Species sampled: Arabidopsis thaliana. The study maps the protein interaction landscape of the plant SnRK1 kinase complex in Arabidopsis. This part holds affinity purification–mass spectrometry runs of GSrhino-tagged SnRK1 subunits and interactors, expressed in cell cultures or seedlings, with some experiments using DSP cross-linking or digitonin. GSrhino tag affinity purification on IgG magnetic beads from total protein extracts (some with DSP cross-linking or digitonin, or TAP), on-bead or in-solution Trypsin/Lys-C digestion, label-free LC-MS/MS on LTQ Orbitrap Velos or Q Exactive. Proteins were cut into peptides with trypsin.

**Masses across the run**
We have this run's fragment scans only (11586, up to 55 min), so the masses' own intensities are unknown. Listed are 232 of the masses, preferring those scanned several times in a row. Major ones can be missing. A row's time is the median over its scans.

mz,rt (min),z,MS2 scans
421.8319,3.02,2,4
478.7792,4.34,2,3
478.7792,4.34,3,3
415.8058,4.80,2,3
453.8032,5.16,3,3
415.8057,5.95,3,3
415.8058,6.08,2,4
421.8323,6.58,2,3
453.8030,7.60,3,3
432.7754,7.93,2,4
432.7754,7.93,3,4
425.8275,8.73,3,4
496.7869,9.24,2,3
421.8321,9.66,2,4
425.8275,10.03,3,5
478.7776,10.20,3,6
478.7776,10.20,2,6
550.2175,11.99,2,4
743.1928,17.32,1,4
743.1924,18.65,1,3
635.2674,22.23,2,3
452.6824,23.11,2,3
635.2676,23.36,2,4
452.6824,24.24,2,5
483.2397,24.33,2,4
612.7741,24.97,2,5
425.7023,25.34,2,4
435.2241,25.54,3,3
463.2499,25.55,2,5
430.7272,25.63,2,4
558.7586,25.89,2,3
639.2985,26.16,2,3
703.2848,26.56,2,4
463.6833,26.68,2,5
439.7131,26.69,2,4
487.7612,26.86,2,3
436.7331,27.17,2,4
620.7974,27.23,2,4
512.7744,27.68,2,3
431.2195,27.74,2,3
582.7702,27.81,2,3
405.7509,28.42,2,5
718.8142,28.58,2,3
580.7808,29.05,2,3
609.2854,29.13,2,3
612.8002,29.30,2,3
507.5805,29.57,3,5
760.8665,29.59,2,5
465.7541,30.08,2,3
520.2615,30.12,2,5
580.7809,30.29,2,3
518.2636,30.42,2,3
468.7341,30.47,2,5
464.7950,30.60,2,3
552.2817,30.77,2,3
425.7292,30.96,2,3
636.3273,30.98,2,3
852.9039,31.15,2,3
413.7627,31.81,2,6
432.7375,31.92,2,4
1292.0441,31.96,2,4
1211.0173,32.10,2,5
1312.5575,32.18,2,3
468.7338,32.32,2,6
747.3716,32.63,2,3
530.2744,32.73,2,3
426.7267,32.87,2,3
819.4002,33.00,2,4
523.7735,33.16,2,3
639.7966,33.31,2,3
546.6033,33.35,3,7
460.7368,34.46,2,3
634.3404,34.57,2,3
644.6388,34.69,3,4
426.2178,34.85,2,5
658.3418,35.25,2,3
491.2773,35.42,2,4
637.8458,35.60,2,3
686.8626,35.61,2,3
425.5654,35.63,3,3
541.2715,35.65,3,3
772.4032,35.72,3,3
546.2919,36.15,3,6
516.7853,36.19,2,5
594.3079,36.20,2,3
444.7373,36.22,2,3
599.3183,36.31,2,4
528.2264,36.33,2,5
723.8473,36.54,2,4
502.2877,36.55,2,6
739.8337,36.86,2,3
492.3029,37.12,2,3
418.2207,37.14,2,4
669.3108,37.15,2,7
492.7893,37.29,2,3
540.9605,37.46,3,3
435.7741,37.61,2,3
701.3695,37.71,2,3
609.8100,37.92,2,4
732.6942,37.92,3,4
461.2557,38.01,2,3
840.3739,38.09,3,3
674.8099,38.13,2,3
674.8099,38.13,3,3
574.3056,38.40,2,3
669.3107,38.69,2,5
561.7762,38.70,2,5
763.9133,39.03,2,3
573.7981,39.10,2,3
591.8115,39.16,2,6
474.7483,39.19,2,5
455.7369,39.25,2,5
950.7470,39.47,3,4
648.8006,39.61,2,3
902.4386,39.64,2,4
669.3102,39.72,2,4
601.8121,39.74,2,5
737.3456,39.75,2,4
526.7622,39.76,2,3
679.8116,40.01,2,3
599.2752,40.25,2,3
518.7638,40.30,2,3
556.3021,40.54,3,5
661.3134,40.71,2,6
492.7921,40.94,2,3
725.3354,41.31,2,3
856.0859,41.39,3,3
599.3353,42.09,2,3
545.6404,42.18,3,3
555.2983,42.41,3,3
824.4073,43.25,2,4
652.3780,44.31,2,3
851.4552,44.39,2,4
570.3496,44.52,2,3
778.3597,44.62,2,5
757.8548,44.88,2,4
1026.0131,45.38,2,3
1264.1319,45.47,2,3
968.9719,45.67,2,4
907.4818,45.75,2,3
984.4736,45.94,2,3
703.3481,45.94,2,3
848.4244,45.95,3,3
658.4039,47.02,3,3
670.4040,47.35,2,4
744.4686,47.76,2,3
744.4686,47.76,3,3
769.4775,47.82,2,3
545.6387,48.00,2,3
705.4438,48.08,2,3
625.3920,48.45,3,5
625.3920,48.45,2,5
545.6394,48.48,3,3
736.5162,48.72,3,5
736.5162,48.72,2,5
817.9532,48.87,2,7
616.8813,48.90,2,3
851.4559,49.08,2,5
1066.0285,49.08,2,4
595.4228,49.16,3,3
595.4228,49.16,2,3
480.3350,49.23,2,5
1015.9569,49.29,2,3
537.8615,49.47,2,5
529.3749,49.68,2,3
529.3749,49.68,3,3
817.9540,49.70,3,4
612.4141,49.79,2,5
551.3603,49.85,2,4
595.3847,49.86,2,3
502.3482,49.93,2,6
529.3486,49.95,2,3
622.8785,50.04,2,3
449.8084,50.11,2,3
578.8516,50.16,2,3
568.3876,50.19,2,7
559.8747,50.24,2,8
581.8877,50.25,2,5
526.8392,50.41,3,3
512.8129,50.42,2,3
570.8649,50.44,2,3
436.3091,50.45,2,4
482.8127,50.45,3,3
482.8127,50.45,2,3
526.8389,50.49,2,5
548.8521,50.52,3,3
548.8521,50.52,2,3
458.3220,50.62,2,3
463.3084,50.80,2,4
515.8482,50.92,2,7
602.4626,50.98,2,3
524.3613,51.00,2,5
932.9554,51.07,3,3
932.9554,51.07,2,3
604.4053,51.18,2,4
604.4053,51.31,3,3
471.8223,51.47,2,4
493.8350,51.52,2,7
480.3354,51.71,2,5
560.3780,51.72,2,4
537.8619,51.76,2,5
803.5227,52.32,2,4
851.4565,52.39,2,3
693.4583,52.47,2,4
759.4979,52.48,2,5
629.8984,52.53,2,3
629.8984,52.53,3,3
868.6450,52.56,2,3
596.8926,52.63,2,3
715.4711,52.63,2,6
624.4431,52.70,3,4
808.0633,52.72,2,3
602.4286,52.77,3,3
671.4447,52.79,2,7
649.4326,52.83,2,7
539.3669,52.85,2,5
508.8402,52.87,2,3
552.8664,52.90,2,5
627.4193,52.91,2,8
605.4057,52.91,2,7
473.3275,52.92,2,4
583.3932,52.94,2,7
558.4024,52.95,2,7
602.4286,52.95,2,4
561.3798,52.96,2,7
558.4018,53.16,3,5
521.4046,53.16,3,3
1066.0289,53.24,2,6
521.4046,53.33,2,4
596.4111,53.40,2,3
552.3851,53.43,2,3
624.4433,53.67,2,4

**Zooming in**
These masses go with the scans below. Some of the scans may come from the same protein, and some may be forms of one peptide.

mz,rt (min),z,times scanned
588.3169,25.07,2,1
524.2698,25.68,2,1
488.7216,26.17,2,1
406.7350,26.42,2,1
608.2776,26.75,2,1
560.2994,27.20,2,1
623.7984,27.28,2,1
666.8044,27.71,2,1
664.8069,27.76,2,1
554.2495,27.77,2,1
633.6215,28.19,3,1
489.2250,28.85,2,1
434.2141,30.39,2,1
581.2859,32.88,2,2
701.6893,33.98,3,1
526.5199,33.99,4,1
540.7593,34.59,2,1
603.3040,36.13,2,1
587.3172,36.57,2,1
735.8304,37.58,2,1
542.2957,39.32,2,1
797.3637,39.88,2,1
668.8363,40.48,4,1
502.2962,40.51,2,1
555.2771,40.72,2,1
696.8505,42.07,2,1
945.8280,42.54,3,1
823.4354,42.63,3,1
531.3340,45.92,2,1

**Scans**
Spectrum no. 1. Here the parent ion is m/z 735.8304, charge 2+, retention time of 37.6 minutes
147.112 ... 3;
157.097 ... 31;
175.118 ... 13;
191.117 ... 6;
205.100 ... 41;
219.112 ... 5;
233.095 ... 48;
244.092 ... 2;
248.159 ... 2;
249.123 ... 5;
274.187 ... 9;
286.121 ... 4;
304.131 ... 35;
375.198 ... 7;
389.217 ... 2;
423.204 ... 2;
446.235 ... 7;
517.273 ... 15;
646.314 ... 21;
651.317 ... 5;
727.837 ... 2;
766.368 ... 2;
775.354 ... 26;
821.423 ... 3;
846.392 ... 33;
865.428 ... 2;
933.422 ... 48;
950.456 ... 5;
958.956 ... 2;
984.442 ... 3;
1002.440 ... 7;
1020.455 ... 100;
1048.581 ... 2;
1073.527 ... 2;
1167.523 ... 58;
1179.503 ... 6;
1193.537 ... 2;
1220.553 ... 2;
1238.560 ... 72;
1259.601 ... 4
Top candidate: TMAFSSAEEAAAER
How sure: 99%
From: Pentatricopeptide repeat-containing protein At1g10270 (GRP23, Q9SY69)
Annotated peaks: y1 at 175.12, int. AF-CO at 191.12, a2 at 205.10, int. AF at 219.11, b2 at 233.10, b3-H2O at 286.12, b3 at 304.13, y3 at 375.20, y4 at 446.24, y5 at 517.27, y6 at 646.31, y7 at 775.35, y8 at 846.39, y9 at 933.42, y10-H2O at 1002.44, y10 at 1020.46, y11 at 1167.52, y12-H2O at 1220.55, y12 at 1238.56

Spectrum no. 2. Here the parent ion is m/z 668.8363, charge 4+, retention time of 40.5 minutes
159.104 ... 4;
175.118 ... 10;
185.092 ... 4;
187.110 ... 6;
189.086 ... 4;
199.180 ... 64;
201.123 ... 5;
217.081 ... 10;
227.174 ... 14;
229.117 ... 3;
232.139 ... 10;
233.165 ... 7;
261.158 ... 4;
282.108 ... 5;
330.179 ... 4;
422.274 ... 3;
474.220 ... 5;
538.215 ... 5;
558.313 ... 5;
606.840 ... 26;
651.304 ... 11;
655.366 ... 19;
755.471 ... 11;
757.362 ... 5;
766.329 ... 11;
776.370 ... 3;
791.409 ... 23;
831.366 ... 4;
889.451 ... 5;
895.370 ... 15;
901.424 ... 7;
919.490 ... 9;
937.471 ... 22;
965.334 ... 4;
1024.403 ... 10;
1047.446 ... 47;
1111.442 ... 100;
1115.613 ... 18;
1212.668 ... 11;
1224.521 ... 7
Top candidate: KPSEESVSGFEDAPPPVKPSFIDGR
How sure: 90%
From: Polyadenylate-binding protein-interacting protein 3 (CID3, Q8L793)
Annotated peaks: y1 at 175.12, y2 at 232.14, int. PPVK at 422.27, y10²⁺ at 558.31, y11²⁺ at 606.84, y12²⁺ at 655.37, b7 at 757.36, y7 at 791.41, b9 at 901.42, y8 at 919.49, y10 at 1115.61, y11 at 1212.67

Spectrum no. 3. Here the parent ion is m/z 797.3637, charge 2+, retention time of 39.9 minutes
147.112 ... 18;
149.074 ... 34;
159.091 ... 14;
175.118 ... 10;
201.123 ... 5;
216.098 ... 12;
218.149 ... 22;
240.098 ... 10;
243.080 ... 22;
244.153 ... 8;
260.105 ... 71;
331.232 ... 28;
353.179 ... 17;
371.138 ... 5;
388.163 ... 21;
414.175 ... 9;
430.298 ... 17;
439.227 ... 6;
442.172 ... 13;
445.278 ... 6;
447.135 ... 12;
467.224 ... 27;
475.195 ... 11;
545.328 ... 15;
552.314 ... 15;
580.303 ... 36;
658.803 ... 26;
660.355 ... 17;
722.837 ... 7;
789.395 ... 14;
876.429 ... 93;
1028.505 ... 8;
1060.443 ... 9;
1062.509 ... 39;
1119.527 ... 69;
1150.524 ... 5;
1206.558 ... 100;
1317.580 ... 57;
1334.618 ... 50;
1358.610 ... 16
Top candidate: MQQSGWSEDDVLAK
How sure: 99%
From: hypothetical protein (AT9943_LOCUS12798, A0A7G2EVC9)
Annotated peaks: y1 at 147.11, imm(W) at 159.09, y2-NH3 at 201.12, int. QS at 216.10, y2 at 218.15, b2-NH3 at 243.08, b2 at 260.11, y3 at 331.23, b3-NH3 at 371.14, b3 at 388.16, y4 at 430.30, int. SEDD at 447.14, b4 at 475.20, y5 at 545.33, y12-H2O²⁺ at 658.80, y6 at 660.36, y13-H2O²⁺ at 722.84, y7 at 789.40, y8 at 876.43, y9 at 1062.51, y10 at 1119.53, y11 at 1206.56, y12-NH3 at 1317.58, y12 at 1334.62

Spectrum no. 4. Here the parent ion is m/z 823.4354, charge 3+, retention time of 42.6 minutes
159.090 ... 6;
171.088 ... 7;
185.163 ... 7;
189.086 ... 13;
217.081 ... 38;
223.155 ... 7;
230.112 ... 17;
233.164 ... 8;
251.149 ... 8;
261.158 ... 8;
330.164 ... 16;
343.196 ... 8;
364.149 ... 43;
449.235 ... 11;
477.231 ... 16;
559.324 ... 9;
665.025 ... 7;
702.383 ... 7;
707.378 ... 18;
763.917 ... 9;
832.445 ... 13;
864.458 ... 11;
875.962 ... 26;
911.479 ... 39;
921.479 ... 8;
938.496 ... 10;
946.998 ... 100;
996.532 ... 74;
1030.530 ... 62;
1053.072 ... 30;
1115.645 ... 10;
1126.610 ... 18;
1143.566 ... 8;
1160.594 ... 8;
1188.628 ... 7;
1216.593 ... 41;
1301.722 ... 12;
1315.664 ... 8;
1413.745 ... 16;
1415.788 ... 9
Top candidate: SEFLVAASHIPRPELSVWNTSK
How sure: 99%
From: WD repeat-containing protein 75 second beta-propeller domain-containing protein (AXX17_At2g14240, A0A178VYC6)
Annotated peaks: imm(W) at 159.09, a2 at 189.09, b2 at 217.08, int. HI-CO at 223.16, int. AAS at 230.11, int. FL-CO at 233.16, int. HI at 251.15, int. FL at 261.16, int. ELS at 330.16, b3 at 364.15, y4 at 449.24, b4 at 477.23, y19³⁺ at 702.38, y12²⁺ at 707.38, y13²⁺ at 763.92, y14²⁺ at 832.45, y15²⁺ at 875.96, y16²⁺ at 911.48, y17²⁺ at 947.00, y18²⁺ at 996.53, y19²⁺ at 1053.07, y20²⁺ at 1126.61, y10-NH3 at 1143.57, y10 at 1160.59, y12 at 1413.75

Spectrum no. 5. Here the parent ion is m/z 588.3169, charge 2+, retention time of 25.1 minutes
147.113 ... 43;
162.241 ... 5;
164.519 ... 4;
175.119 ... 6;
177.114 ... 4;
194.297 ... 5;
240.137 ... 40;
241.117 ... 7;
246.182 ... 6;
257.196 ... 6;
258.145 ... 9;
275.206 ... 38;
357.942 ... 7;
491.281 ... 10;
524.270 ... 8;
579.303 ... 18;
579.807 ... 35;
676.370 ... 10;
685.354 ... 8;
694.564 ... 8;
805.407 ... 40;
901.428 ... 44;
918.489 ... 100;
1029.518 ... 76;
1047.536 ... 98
Top candidate: KELENASEKK
How sure: 99%
From: Protein DSS1 HOMOLOG ON CHROMOSOME V (DSS1(V), Q9FL96)
Annotated peaks: y1 at 147.11, b2-H2O at 240.14, b2-NH3 at 241.12, y2-H2O at 257.20, b2 at 258.15, y2 at 275.21, y4 at 491.28, y9²⁺ at 524.27, parent-NH3²⁺ at 579.81, y6 at 676.37, b6 at 685.35, y7 at 805.41, b8 at 901.43, y8 at 918.49, b9 at 1029.52, y9 at 1047.54

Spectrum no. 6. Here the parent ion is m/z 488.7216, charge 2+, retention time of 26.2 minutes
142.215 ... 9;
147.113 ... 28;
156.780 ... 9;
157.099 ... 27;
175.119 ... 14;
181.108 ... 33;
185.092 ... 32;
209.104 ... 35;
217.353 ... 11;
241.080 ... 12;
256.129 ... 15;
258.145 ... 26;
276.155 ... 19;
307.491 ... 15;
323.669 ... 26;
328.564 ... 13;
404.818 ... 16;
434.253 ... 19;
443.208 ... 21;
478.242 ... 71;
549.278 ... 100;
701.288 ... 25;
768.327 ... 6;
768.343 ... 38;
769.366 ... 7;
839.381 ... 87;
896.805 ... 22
Top candidate: HAAYEEEK
How sure: 99%
From: Small-subunit processome Utp12 domain-containing protein (At3g21540, A0A654FBA3)
Annotated peaks: y1 at 147.11, a2 at 181.11, b2 at 209.10, y2-H2O at 258.15, y2 at 276.16, b4 at 443.21, b6 at 701.29, y6 at 768.34, y7 at 839.38

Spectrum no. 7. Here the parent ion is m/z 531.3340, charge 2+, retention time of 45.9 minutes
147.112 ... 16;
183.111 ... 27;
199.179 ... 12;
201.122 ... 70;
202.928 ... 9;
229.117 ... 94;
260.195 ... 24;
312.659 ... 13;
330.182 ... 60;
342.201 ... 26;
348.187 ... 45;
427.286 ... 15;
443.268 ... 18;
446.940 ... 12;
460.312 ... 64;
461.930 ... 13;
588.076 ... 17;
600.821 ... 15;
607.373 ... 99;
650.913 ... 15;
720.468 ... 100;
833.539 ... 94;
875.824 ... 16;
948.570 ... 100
Top candidate: IDLLFSLIK
How sure: 99%
From: Large ribosomal subunit protein P2x (RPP2C, Q9LH85)
Annotated peaks: y1 at 147.11, a2 at 201.12, b2 at 229.12, y2 at 260.20, int. LFS-H2O at 330.18, b3 at 342.20, int. LFS at 348.19, y4 at 460.31, y5 at 607.37, y6 at 720.47, y7 at 833.54, y8 at 948.57

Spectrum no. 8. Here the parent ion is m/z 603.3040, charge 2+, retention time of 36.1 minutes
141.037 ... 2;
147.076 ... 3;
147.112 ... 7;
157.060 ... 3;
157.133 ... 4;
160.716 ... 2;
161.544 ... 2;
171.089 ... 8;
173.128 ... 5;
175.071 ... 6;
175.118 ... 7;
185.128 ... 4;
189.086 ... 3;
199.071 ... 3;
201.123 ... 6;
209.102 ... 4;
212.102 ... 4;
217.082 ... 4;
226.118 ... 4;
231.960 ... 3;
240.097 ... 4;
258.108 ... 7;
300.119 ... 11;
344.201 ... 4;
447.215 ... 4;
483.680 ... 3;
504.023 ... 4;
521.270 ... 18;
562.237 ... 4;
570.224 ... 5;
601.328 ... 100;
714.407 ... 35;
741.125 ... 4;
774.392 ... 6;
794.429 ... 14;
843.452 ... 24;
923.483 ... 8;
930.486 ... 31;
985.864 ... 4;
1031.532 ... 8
Top candidate: SSTSELPLSER
How sure: 99%
From: Conserved oligomeric Golgi complex subunit 6 (COG6, Q6NMI3)
Annotated peaks: a2 at 147.08, b2-H2O at 157.06, int. LS-CO at 173.13, b2 at 175.07, y1 at 175.12, int. ST at 189.09, int. SE-H2O at 199.07, int. LS at 201.12, int. SE at 217.08, b3-H2O at 258.11, y5 at 601.33, y6 at 714.41, y7 at 843.45, y8 at 930.49, y9 at 1031.53

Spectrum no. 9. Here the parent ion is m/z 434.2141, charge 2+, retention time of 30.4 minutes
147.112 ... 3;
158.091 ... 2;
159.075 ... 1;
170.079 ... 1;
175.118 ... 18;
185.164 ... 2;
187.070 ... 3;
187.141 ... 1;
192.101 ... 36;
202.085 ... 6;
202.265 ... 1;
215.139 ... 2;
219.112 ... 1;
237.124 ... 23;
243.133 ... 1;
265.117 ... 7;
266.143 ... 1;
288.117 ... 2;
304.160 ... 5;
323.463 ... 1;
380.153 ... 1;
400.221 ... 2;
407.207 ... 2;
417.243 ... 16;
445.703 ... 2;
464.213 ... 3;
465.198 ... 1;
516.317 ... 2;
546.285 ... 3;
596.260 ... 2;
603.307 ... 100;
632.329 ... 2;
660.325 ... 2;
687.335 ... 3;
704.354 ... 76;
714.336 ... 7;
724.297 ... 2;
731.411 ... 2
Top candidate: YTGELER
How sure: 99%
From: Transcription factor VIP1 (VIP1, Q9MA75)
Annotated peaks: y1-NH3 at 158.09, int. TG at 159.08, y1 at 175.12, int. GE at 187.07, int. EL-CO at 215.14, a2 at 237.12, int. EL at 243.13, b2 at 265.12, int. TGE at 288.12, y2 at 304.16, y3-NH3 at 400.22, y3 at 417.24, y4 at 546.29, y5 at 603.31, y6 at 704.35

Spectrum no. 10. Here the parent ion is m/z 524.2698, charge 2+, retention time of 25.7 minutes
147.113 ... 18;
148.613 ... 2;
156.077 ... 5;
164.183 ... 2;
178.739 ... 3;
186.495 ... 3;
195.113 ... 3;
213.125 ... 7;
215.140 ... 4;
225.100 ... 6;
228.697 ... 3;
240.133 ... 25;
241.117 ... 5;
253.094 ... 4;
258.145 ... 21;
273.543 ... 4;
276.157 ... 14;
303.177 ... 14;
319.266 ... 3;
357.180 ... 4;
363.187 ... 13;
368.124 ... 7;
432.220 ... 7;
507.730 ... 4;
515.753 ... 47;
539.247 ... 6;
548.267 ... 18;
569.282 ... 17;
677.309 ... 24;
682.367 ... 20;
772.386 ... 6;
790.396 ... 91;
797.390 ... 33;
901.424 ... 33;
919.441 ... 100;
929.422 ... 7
Against scan 5, this peptide measures about 128.09 Da lighter. Shared peaks include scan 5's b2, b8 and y1. Moved by the same mass: that scan's y4 to 363.19 (y3 here), y6 to 548.27 (y5 here), y7 to 677.31 (y6 here), y8 to 790.40 (y7 here), y9 to 919.44 (y8 here).
Top candidate: KELENASEK
How sure: 99%
From: Protein DSS1 HOMOLOG ON CHROMOSOME V (DSS1(V), Q9FL96)
Annotated peaks: y1 at 147.11, b2-H2O at 240.13, b2-NH3 at 241.12, b2 at 258.15, y2 at 276.16, int. LEN at 357.18, y3 at 363.19, parent-NH3²⁺ at 515.75, y5 at 548.27, y6 at 677.31, b7 at 772.39, y7 at 790.40, b8 at 901.42, y8 at 919.44
Apparently also in the isolation window: NHDLHEQR, 2+, precursor 524.75. Ions: y2 at 303.18, y3 at 432.22, y4 at 569.28, y5 at 682.37, y6 at 797.39

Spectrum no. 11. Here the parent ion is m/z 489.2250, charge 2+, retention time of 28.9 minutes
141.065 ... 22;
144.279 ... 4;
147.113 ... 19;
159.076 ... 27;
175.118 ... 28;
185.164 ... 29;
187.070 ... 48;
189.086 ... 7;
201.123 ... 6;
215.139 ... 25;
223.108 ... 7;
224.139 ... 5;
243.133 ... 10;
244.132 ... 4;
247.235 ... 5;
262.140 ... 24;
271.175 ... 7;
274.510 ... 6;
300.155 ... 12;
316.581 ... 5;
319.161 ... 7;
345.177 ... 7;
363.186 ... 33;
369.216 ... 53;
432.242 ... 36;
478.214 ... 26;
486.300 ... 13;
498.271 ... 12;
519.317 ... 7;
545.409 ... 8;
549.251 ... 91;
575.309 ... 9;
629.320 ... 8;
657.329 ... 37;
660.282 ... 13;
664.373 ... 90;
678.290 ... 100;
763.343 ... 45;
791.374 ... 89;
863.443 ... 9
Top candidate: GELEADTDK
How sure: 99%
From: Uncharacterized protein (AN1_LOCUS16360, A0A654FJB8)
Annotated peaks: y1 at 147.11, a2 at 159.08, b2 at 187.07, int. EL-CO at 215.14, int. EL at 243.13, y2-H2O at 244.13, y2 at 262.14, b3 at 300.16, y3-H2O at 345.18, y3 at 363.19, y4 at 478.21, y5 at 549.25, y6-H2O at 660.28, y6 at 678.29, y7 at 791.37

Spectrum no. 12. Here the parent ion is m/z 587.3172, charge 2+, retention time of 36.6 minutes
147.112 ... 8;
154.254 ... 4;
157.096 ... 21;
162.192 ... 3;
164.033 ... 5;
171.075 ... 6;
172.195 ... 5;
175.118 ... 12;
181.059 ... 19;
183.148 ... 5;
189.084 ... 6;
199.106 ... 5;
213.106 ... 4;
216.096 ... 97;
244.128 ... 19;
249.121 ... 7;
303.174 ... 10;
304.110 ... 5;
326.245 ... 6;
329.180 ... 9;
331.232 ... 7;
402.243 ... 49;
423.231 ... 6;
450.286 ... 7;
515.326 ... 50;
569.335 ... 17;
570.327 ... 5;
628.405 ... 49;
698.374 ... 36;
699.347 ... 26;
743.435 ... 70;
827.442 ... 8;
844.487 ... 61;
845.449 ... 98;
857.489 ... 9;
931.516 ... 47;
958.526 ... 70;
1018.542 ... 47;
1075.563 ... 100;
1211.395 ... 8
Top candidate: SQLFETHLAK
How sure: 99%
From: Vacuolar protein sorting-associated protein 51 homolog (VPS51, Q0WQ75)
Annotated peaks: y1 at 147.11, b2 at 216.10, b3 at 329.18, y3 at 331.23, y7²⁺ at 423.23, y5 at 569.34, y6 at 698.37, y7-H2O at 827.44, y7 at 845.45, y8 at 958.53

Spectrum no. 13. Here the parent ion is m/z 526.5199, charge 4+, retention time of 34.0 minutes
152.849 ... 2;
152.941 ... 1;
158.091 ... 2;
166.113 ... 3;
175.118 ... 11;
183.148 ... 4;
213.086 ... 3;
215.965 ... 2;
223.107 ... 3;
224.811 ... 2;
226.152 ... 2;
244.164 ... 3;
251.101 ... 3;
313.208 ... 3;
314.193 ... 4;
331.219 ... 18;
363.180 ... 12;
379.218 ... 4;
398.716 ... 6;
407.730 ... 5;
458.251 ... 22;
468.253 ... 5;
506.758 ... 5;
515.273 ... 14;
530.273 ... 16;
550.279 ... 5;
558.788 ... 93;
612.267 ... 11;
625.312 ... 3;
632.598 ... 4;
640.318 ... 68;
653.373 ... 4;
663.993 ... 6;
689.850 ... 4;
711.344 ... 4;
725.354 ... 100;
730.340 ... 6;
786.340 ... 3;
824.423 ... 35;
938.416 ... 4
Top candidate: LNREPDVYSNTGPITDRR
How sure: 99%
From: Protein PAT1 homolog (PAT1, Q0WPK4)
Annotated peaks: y1-NH3 at 158.09, y2²⁺ at 166.11, y1 at 175.12, int. PD at 213.09, int. YS-CO at 223.11, int. YS at 251.10, y2-H2O at 313.21, y2-NH3 at 314.19, y2 at 331.22, b6²⁺ at 363.18, y6²⁺ at 379.22, y7²⁺ at 407.73, y8²⁺ at 458.25, y9-NH3²⁺ at 506.76, y9²⁺ at 515.27, y10-NH3²⁺ at 550.28, y10²⁺ at 558.79, y11²⁺ at 640.32, y17³⁺ at 663.99, y12²⁺ at 689.85, b6 at 725.35, b7 at 824.42

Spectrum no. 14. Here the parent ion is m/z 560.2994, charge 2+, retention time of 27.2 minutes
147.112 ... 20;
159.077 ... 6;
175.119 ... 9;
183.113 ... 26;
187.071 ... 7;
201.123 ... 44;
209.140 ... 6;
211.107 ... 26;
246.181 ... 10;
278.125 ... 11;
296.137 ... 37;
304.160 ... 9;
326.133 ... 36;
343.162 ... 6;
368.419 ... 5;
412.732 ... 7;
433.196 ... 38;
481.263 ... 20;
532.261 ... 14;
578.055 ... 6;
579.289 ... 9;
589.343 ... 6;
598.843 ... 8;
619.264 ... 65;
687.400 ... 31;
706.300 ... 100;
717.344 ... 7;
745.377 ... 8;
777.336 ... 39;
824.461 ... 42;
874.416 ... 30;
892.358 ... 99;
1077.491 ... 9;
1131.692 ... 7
Top candidate: SAHHVVNEVK
How sure: 99%
From: CLIP-associated protein (CLASP, Q8RWY6)
Annotated peaks: y1 at 147.11, b2 at 159.08, y2 at 246.18, b3-H2O at 278.13, b3 at 296.14, int. VNE at 343.16, y7²⁺ at 412.73, b4 at 433.20, y8²⁺ at 481.26, b5 at 532.26, y6 at 687.40, b7 at 745.38, y7 at 824.46, b8 at 874.42
Apparently also in the isolation window: EVDASGEEER, 2+, precursor 560.74. Ions: y1 at 175.12, y2 at 304.16, y5 at 619.26, y6 at 706.30, y7 at 777.34, y8 at 892.36

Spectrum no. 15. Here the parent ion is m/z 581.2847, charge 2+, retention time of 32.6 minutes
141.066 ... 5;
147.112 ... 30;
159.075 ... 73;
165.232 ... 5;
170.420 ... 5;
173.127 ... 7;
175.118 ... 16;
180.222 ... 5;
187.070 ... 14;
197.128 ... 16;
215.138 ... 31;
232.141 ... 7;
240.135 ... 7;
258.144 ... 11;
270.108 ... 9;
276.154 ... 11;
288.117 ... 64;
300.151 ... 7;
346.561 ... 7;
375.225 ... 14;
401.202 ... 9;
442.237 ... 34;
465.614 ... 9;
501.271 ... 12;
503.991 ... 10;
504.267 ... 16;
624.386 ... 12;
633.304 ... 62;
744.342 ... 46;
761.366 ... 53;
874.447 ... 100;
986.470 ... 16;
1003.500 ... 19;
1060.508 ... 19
Top candidate: TGELQEEVEK
How sure: 99%
From: Monothiol glutaredoxin-S14, chloroplastic (GRXS14, Q84Y95)
Annotated peaks: b2-H2O at 141.07, y1 at 147.11, b2 at 159.08, int. GE at 187.07, y2-H2O at 258.14, b3-H2O at 270.11, y2 at 276.15, b3 at 288.12, y3 at 375.23, b4 at 401.20, y4 at 504.27, y5 at 633.30, y6-NH3 at 744.34, y6 at 761.37, y7 at 874.45, y8-NH3 at 986.47, y8 at 1003.50, y9 at 1060.51

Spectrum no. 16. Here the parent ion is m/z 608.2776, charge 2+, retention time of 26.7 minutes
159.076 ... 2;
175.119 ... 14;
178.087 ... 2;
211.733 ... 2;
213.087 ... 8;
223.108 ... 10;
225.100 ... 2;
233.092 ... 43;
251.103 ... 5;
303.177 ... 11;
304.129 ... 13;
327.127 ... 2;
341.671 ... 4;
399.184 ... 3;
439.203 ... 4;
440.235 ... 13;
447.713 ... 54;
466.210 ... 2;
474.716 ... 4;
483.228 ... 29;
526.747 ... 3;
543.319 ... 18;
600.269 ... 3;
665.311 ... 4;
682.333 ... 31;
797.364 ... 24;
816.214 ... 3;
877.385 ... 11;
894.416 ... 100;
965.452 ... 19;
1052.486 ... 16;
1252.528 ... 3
Top candidate: YSAPDNQHQR
How sure: 99%
From: hypothetical protein (AN1_LOCUS1100, A0A654E8D7)
Annotated peaks: int. SA at 159.08, y1 at 175.12, int. PD at 213.09, a2 at 223.11, b2-H2O at 233.09, b2 at 251.10, y2 at 303.18, b3-H2O at 304.13, int. PDN at 327.13, y5²⁺ at 341.67, y6²⁺ at 399.18, y7-NH3²⁺ at 439.20, y3 at 440.24, y7²⁺ at 447.71, y8-NH3²⁺ at 474.72, y8²⁺ at 483.23, y9²⁺ at 526.75, y5-NH3 at 665.31, y5 at 682.33, y6 at 797.36, y7-NH3 at 877.39, y7 at 894.42, y8 at 965.45, y9 at 1052.49

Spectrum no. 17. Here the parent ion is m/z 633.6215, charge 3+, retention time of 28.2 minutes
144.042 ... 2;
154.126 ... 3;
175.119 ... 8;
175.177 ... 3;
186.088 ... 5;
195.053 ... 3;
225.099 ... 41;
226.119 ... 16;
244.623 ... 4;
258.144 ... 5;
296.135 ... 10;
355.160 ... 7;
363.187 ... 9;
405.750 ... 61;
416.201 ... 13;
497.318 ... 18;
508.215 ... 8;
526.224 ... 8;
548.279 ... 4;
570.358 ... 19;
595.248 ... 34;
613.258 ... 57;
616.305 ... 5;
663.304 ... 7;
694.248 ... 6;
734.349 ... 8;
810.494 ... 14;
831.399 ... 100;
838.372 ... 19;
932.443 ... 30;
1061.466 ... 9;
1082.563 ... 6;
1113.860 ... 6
Top candidate: SHATESPQETPAYHSEK
How sure: 99%
From: Suppressor of RPS4-RLD 1 (SRFR1, F4JS25)
Annotated peaks: b2 at 225.10, int. PQ at 226.12, y2-H2O at 258.14, b3 at 296.14, int. PQE at 355.16, y3 at 363.19, y7²⁺ at 416.20, b5-H2O at 508.22, b5 at 526.22, b6-H2O at 595.25, b6 at 613.26, y5 at 663.30, y6 at 734.35, y7 at 831.40, b8 at 838.37, y8 at 932.44

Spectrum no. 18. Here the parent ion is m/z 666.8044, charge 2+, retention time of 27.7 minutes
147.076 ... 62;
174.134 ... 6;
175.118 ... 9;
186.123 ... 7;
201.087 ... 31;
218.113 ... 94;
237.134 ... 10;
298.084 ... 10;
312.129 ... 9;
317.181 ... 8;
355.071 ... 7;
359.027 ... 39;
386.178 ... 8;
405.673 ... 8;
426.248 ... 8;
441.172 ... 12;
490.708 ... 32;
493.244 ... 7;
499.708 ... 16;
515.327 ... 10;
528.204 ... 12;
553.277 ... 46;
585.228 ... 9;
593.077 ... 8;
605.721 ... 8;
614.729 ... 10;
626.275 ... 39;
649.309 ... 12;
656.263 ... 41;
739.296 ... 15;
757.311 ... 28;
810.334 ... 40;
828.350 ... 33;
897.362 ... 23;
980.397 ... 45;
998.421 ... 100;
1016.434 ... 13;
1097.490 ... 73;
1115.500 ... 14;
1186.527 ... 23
Top candidate: SSHESGATASTVAQ
How sure: 99%
From: High mobility group B protein 10 (HMGB10, Q9LTT3)
Annotated peaks: y1 at 147.08, y2-NH3 at 201.09, y2 at 218.11, b3 at 312.13, y3 at 317.18, b9-H2O²⁺ at 405.67, b4 at 441.17, b11-H2O²⁺ at 499.71, b5 at 528.20, b6 at 585.23, b7 at 656.26, b8-H2O at 739.30, b8 at 757.31, b9-H2O at 810.33, b9 at 828.35, b10-H2O at 897.36, b11-H2O at 998.42, b11 at 1016.43, b12-H2O at 1097.49, b12 at 1115.50, b13 at 1186.53

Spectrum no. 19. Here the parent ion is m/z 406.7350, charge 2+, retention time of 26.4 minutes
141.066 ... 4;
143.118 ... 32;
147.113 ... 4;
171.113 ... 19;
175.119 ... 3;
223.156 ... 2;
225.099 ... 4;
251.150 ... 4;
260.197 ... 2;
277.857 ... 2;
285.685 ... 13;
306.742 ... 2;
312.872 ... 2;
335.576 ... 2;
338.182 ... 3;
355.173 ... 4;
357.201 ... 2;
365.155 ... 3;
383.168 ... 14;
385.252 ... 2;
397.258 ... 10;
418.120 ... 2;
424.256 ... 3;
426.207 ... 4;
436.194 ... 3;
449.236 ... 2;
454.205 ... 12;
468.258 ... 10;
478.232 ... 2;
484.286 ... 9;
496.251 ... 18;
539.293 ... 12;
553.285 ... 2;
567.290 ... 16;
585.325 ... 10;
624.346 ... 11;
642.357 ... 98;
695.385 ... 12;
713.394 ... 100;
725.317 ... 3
Top candidate: VAGTSHLK
How sure: 99%
From: Zinc finger BED domain-containing protein DAYSLEEPER (HAT, Q9M2N5)
Annotated peaks: a2 at 143.12, y1 at 147.11, b2 at 171.11, int. HL-CO at 223.16, int. SH at 225.10, int. HL at 251.15, y2 at 260.20, int. SHL at 338.18, y7²⁺ at 357.20, int. GTSH at 383.17, y3 at 397.26, y4 at 484.29, y6-H2O at 624.35, y6 at 642.36, y7-H2O at 695.39, y7 at 713.39

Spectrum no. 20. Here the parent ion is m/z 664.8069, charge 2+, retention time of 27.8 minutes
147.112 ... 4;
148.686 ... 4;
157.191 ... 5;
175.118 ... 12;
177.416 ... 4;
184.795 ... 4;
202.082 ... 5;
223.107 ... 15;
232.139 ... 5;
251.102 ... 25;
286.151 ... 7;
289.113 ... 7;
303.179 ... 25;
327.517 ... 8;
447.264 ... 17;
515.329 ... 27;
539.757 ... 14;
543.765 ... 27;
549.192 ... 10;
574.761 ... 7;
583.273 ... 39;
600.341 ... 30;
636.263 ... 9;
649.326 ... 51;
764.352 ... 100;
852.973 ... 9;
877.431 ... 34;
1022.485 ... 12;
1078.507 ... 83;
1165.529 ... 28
Top candidate: YSGGSIDSDSGRK
How sure: 99%
From: CLIP-associated protein (CLASP, Q8RWY6)
Annotated peaks: y1 at 147.11, int. SGG at 202.08, a2 at 223.11, b2 at 251.10, int. SGGS at 289.11, y4 at 447.26, y11²⁺ at 539.76, y12-NH3²⁺ at 574.76, y12²⁺ at 583.27, y6 at 649.33, y7 at 764.35, y8 at 877.43, y11 at 1078.51, y12 at 1165.53

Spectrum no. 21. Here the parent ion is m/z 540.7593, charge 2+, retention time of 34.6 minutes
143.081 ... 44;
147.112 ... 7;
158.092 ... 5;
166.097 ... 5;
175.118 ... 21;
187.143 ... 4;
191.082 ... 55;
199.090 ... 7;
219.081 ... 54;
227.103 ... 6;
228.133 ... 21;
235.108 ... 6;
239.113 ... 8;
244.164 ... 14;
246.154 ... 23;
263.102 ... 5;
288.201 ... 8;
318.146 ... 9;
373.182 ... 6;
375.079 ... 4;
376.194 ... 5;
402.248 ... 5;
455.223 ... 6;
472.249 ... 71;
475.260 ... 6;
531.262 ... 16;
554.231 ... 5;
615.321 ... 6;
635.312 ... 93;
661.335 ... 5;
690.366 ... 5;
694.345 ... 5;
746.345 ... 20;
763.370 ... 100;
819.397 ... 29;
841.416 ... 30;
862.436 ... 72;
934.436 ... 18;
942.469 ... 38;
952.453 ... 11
Top candidate: SMVQYPEAR
How sure: 99%
From: Calmodulin-binding transcription activator 3 (CAMTA3, Q8GSA7) (or a close relative)
Annotated peaks: y1-NH3 at 158.09, y1 at 175.12, a2 at 191.08, b2 at 219.08, int. PE at 227.10, int. VQ at 228.13, y2 at 246.15, b3 at 318.15, y6-H2O²⁺ at 373.18, y4-NH3 at 455.22, y4 at 472.25, y5 at 635.31, y6-NH3 at 746.35, y6 at 763.37, y7 at 862.44

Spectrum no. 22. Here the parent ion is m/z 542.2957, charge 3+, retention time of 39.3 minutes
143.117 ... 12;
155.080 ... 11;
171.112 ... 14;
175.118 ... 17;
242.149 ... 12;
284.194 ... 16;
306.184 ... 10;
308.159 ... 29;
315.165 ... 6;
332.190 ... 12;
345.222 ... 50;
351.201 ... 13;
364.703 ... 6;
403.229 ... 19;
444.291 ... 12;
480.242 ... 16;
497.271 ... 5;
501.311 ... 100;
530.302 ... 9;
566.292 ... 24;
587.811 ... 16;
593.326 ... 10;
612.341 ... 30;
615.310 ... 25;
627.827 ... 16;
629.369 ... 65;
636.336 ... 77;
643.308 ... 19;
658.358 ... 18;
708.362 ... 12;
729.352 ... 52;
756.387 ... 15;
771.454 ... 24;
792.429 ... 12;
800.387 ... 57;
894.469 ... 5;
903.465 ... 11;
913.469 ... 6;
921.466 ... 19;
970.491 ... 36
Top candidate: no reliable match

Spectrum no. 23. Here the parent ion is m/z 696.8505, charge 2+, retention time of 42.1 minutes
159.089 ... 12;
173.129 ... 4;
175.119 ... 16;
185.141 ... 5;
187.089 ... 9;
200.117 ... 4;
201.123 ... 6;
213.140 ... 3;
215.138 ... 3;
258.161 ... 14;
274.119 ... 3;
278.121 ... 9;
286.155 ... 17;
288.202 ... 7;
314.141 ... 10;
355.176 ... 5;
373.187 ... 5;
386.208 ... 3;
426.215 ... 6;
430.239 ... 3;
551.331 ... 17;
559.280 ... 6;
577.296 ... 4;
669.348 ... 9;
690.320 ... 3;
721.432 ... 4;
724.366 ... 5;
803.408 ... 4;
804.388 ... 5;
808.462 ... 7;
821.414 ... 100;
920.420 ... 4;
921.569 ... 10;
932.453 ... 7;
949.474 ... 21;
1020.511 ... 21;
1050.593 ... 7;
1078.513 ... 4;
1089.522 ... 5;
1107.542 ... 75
Top candidate: VWSAQPFSSLDR
How sure: 99%
From: Protein PAT1 homolog (PAT1, Q0WPK4)
Annotated peaks: int. SL-CO at 173.13, y1 at 175.12, int. SL at 201.12, a2 at 258.16, int. WS at 274.12, b2 at 286.16, b3-H2O at 355.18, b3 at 373.19, b4-H2O at 426.22, y5-H2O at 559.28, y5 at 577.30, y6 at 724.37, y7-H2O at 803.41, y7-NH3 at 804.39, y7 at 821.41, y8-NH3 at 932.45, y8 at 949.47, y9 at 1020.51, y10 at 1107.54

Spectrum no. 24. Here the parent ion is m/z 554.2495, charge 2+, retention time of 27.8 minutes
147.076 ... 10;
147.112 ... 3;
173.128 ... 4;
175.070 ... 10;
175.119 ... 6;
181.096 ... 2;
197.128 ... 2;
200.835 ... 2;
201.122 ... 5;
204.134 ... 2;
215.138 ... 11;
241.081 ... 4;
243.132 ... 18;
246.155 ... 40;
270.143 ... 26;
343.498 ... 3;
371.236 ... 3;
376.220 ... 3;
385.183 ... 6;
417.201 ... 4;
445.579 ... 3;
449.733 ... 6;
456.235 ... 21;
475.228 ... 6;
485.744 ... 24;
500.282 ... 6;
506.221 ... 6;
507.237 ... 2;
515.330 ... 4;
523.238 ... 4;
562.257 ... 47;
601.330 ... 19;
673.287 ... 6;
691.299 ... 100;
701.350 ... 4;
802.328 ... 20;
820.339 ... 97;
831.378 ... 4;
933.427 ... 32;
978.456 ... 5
Top candidate: SSLEESNDAR
How sure: 99%
From: CLIP-associated protein (CLASP, Q8RWY6)
Annotated peaks: a2 at 147.08, int. SL-CO at 173.13, b2 at 175.07, y1 at 175.12, int. SL at 201.12, int. LE-CO at 215.14, int. LE at 243.13, y2 at 246.16, b3-H2O at 270.14, b4 at 417.20, y4 at 475.23, y5 at 562.26, y6-H2O at 673.29, y6 at 691.30, y7-H2O at 802.33, y7 at 820.34, y8 at 933.43
Apparently also in the isolation window: KFDDPQTQK, 2+, precursor 553.78. Ions: y1 at 147.11, y3 at 376.22, b4 at 506.22, y5 at 601.33, y7 at 831.38, y8 at 978.46

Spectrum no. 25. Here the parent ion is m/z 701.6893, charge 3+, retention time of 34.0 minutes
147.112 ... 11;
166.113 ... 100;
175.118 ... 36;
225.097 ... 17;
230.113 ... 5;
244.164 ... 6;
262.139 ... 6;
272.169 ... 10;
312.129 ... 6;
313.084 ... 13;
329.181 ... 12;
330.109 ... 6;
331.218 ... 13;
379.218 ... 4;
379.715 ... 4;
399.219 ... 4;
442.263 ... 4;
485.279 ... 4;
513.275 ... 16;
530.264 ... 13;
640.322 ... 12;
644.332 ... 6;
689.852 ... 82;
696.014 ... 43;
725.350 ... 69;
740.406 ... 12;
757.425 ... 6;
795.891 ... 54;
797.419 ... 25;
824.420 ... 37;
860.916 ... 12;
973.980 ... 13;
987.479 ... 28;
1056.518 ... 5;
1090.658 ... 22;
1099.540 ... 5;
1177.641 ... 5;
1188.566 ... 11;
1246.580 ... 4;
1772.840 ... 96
The same neutral mass as scan 13, at another charge and at about the same time. Shared peaks include that scan's b6, b7, y1, y2, y2²⁺, y6²⁺, y11²⁺ and y12²⁺.
Top candidate: LNREPDVYSNTGPITDRR
How sure: 90%
From: Protein PAT1 homolog (PAT1, Q0WPK4)
Annotated peaks: y2²⁺ at 166.11, y1 at 175.12, y2 at 331.22, y6²⁺ at 379.22, y7-NH3²⁺ at 399.22, a4 at 485.28, b4 at 513.28, y4-NH3 at 530.26, y11²⁺ at 640.32, y12²⁺ at 689.85, parent-NH3³⁺ at 696.01, b6 at 725.35, y6-NH3 at 740.41, y6 at 757.43, y14²⁺ at 795.89, y7-NH3 at 797.42, b7 at 824.42, b8 at 987.48, b9-H2O at 1056.52, y10-NH3 at 1099.54, b10 at 1188.57, b16 at 1772.84

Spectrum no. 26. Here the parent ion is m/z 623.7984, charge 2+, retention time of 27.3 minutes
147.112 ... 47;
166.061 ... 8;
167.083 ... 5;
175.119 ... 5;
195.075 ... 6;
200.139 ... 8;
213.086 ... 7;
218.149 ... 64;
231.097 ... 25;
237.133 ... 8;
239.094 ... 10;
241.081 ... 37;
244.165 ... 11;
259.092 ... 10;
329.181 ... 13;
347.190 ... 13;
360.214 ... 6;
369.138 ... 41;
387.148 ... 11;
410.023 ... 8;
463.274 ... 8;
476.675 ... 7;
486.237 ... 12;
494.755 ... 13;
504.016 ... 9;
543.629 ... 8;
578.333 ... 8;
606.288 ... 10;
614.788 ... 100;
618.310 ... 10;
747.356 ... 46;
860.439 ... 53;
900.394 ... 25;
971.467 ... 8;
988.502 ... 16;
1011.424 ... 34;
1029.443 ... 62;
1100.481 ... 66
Top candidate: EEQIERDEAK
How sure: 99%
From: FCS-Like Zinc finger 2 (FLZ2, Q8VZM9)
Annotated peaks: y1 at 147.11, y2-H2O at 200.14, y2 at 218.15, a2 at 231.10, b2-H2O at 241.08, b2 at 259.09, y3-H2O at 329.18, y3 at 347.19, b3-H2O at 369.14, b3 at 387.15, y8-NH3²⁺ at 486.24, y8²⁺ at 494.76, parent-H2O²⁺ at 614.79, y5 at 618.31, y6 at 747.36, y7 at 860.44, b7 at 900.39, y8-NH3 at 971.47, y8 at 988.50, b8-H2O at 1011.42, b8 at 1029.44, b9 at 1100.48

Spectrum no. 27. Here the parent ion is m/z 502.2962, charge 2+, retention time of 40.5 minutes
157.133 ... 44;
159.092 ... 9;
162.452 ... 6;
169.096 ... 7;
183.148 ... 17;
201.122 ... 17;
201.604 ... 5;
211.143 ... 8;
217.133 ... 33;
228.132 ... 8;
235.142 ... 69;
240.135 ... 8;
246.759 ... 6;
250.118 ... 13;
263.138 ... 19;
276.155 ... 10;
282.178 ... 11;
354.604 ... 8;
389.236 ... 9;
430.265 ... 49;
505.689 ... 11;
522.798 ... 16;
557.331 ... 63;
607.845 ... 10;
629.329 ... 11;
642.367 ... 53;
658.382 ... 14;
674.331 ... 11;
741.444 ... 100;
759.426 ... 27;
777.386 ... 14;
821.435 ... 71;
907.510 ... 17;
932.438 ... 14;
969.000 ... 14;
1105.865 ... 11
Top candidate: YVLAPALEK
How sure: 55%
Next best: other, 45%
From: Small-subunit processome Utp12 domain-containing protein (At3g21540, A0A654FBA3), if the peptide is right
Annotated peaks: a2 at 235.14, int. APA at 240.14, b2 at 263.14, y2 at 276.16, int. LAP at 282.18, y3 at 389.24, y5 at 557.33, y7 at 741.44

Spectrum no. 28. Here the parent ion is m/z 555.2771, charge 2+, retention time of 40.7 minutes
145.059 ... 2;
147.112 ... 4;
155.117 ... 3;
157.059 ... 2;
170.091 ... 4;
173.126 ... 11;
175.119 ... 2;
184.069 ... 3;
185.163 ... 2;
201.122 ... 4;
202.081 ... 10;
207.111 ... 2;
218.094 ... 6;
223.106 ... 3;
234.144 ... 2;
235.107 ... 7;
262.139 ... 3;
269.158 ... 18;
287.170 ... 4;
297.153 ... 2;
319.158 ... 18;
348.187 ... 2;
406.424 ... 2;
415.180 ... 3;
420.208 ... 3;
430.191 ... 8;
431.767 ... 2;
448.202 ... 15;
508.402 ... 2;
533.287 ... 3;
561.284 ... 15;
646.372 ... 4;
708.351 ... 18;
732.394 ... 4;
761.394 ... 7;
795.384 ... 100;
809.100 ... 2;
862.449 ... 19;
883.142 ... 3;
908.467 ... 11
Top candidate: GGSISFLEGDK
How sure: 99%
From: WD repeat-containing protein 75 second beta-propeller domain-containing protein (AXX17_At2g14240, A0A178VYC6)
Annotated peaks: int. GS at 145.06, y1 at 147.11, int. SI-CO at 173.13, b3-H2O at 184.07, int. SI at 201.12, b3 at 202.08, int. SF-CO at 207.11, int. SF at 235.11, y2 at 262.14, b4-H2O at 297.15, y3 at 319.16, int. ISF at 348.19, int. LEGD at 415.18, y4-H2O at 430.19, y4 at 448.20, y5 at 561.28, y6 at 708.35, y7 at 795.38, y8 at 908.47

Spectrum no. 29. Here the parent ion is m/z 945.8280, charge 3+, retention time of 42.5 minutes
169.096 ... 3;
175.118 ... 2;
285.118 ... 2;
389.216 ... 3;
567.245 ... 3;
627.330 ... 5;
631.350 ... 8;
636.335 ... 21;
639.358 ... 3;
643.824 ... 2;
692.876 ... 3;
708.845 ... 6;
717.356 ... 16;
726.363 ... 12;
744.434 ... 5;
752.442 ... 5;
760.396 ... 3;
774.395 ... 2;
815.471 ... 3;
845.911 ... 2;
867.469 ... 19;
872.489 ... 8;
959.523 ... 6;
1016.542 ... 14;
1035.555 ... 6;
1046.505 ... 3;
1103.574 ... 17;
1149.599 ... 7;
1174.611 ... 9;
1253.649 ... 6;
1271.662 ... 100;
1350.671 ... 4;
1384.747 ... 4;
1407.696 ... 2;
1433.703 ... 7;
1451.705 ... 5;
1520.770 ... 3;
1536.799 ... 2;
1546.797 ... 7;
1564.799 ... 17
Top candidate: FLQLHLDPANSNTLPASGSGAITQNLR
How sure: 99%
From: AP-1 complex subunit gamma (C24_LOCUS2444, A0A5S9VRC2)
Annotated peaks: int. PA at 169.10, y1 at 175.12, b3 at 389.22, y13-H2O²⁺ at 627.33, y5 at 631.35, y13²⁺ at 636.34, b5 at 639.36, y14²⁺ at 692.88, b13-H2O²⁺ at 717.36, b13²⁺ at 726.36, y6 at 744.43, b6 at 752.44, b14-NH3²⁺ at 774.40, y7 at 815.47, b7 at 867.47, y8 at 872.49, y9 at 959.52, y10 at 1016.54, b9 at 1035.56, y11 at 1103.57, b10 at 1149.60, y12 at 1174.61, y13-H2O at 1253.65, y13 at 1271.66, b12 at 1350.67, y14 at 1384.75, b13-H2O at 1433.70, a14 at 1536.80, b14-H2O at 1546.80, b14 at 1564.80

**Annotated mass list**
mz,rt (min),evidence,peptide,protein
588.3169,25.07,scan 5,KELENASEKK,DSS1(V)
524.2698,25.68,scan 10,KELENASEK,DSS1(V)
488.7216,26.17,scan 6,HAAYEEEK,Small-subunit processome Utp12 domain-containing protein (A0A654FBA3)
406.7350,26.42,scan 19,VAGTSHLK,HAT
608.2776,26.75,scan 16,YSAPDNQHQR,hypothetical protein (A0A654E8D7)
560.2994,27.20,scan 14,SAHHVVNEVK,CLASP
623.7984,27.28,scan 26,EEQIERDEAK,FLZ2
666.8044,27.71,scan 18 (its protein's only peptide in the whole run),SSHESGATASTVAQ,HMGB10 (rests on one peptide)
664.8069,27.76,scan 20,YSGGSIDSDSGRK,CLASP
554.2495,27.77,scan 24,SSLEESNDAR,CLASP
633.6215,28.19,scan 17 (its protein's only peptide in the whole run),SHATESPQETPAYHSEK,SRFR1 (rests on one peptide)
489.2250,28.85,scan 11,GELEADTDK,Uncharacterized protein (A0A654FJB8)
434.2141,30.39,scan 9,YTGELER,VIP1
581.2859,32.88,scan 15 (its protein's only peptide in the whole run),TGELQEEVEK,GRXS14 (rests on one peptide)
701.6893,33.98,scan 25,LNREPDVYSNTGPITDRR,PAT1
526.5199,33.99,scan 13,LNREPDVYSNTGPITDRR,PAT1
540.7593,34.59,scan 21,SMVQYPEAR,CAMTA3 (or a close relative)
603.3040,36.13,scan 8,SSTSELPLSER,COG6
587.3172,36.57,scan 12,SQLFETHLAK,VPS51
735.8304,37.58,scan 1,TMAFSSAEEAAAER,GRP23
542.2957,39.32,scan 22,unassigned,-
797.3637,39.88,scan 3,MQQSGWSEDDVLAK,hypothetical protein (A0A7G2EVC9)
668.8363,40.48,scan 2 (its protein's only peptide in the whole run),KPSEESVSGFEDAPPPVKPSFIDGR,CID3 (rests on one peptide)
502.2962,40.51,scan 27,YVLAPALEK (uncertain),"Small-subunit processome Utp12 domain-containing protein (A0A654FBA3), if the peptide is right"
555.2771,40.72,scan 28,GGSISFLEGDK,WD repeat-containing protein 75 second beta-propeller domain-containing protein (A0A178VYC6)
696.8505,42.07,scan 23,VWSAQPFSSLDR,PAT1
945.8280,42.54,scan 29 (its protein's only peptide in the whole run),FLQLHLDPANSNTLPASGSGAITQNLR,AP-1 complex subunit gamma (A0A5S9VRC2) (rests on one peptide)
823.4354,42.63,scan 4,SEFLVAASHIPRPELSVWNTSK,WD repeat-containing protein 75 second beta-propeller domain-containing protein (A0A178VYC6)
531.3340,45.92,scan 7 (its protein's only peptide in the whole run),IDLLFSLIK,RPP2C (rests on one peptide)

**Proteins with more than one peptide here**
- Scans 4 and 28: 2 peptides of WD repeat-containing protein 75 second beta-propeller domain-containing protein (AXX17_At2g14240, A0A178VYC6). These scans cover residues 590-611 and 682-692 of its 804 residues.
- Scans 5 and 10: 2 peptides of Protein DSS1 HOMOLOG ON CHROMOSOME V (DSS1(V), Q9FL96). These scans cover residues 64-73 of its 73 residues.
- Scans 13, 23 and 25: 2 peptides of Protein PAT1 homolog (PAT1, Q0WPK4). These scans cover residues 95-112 and 147-158 of its 793 residues.
- Scans 14, 20 and 24: 3 peptides of CLIP-associated protein (CLASP, Q8RWY6). These scans cover residues 229-238, 707-716 and 1068-1080 of its 1439 residues.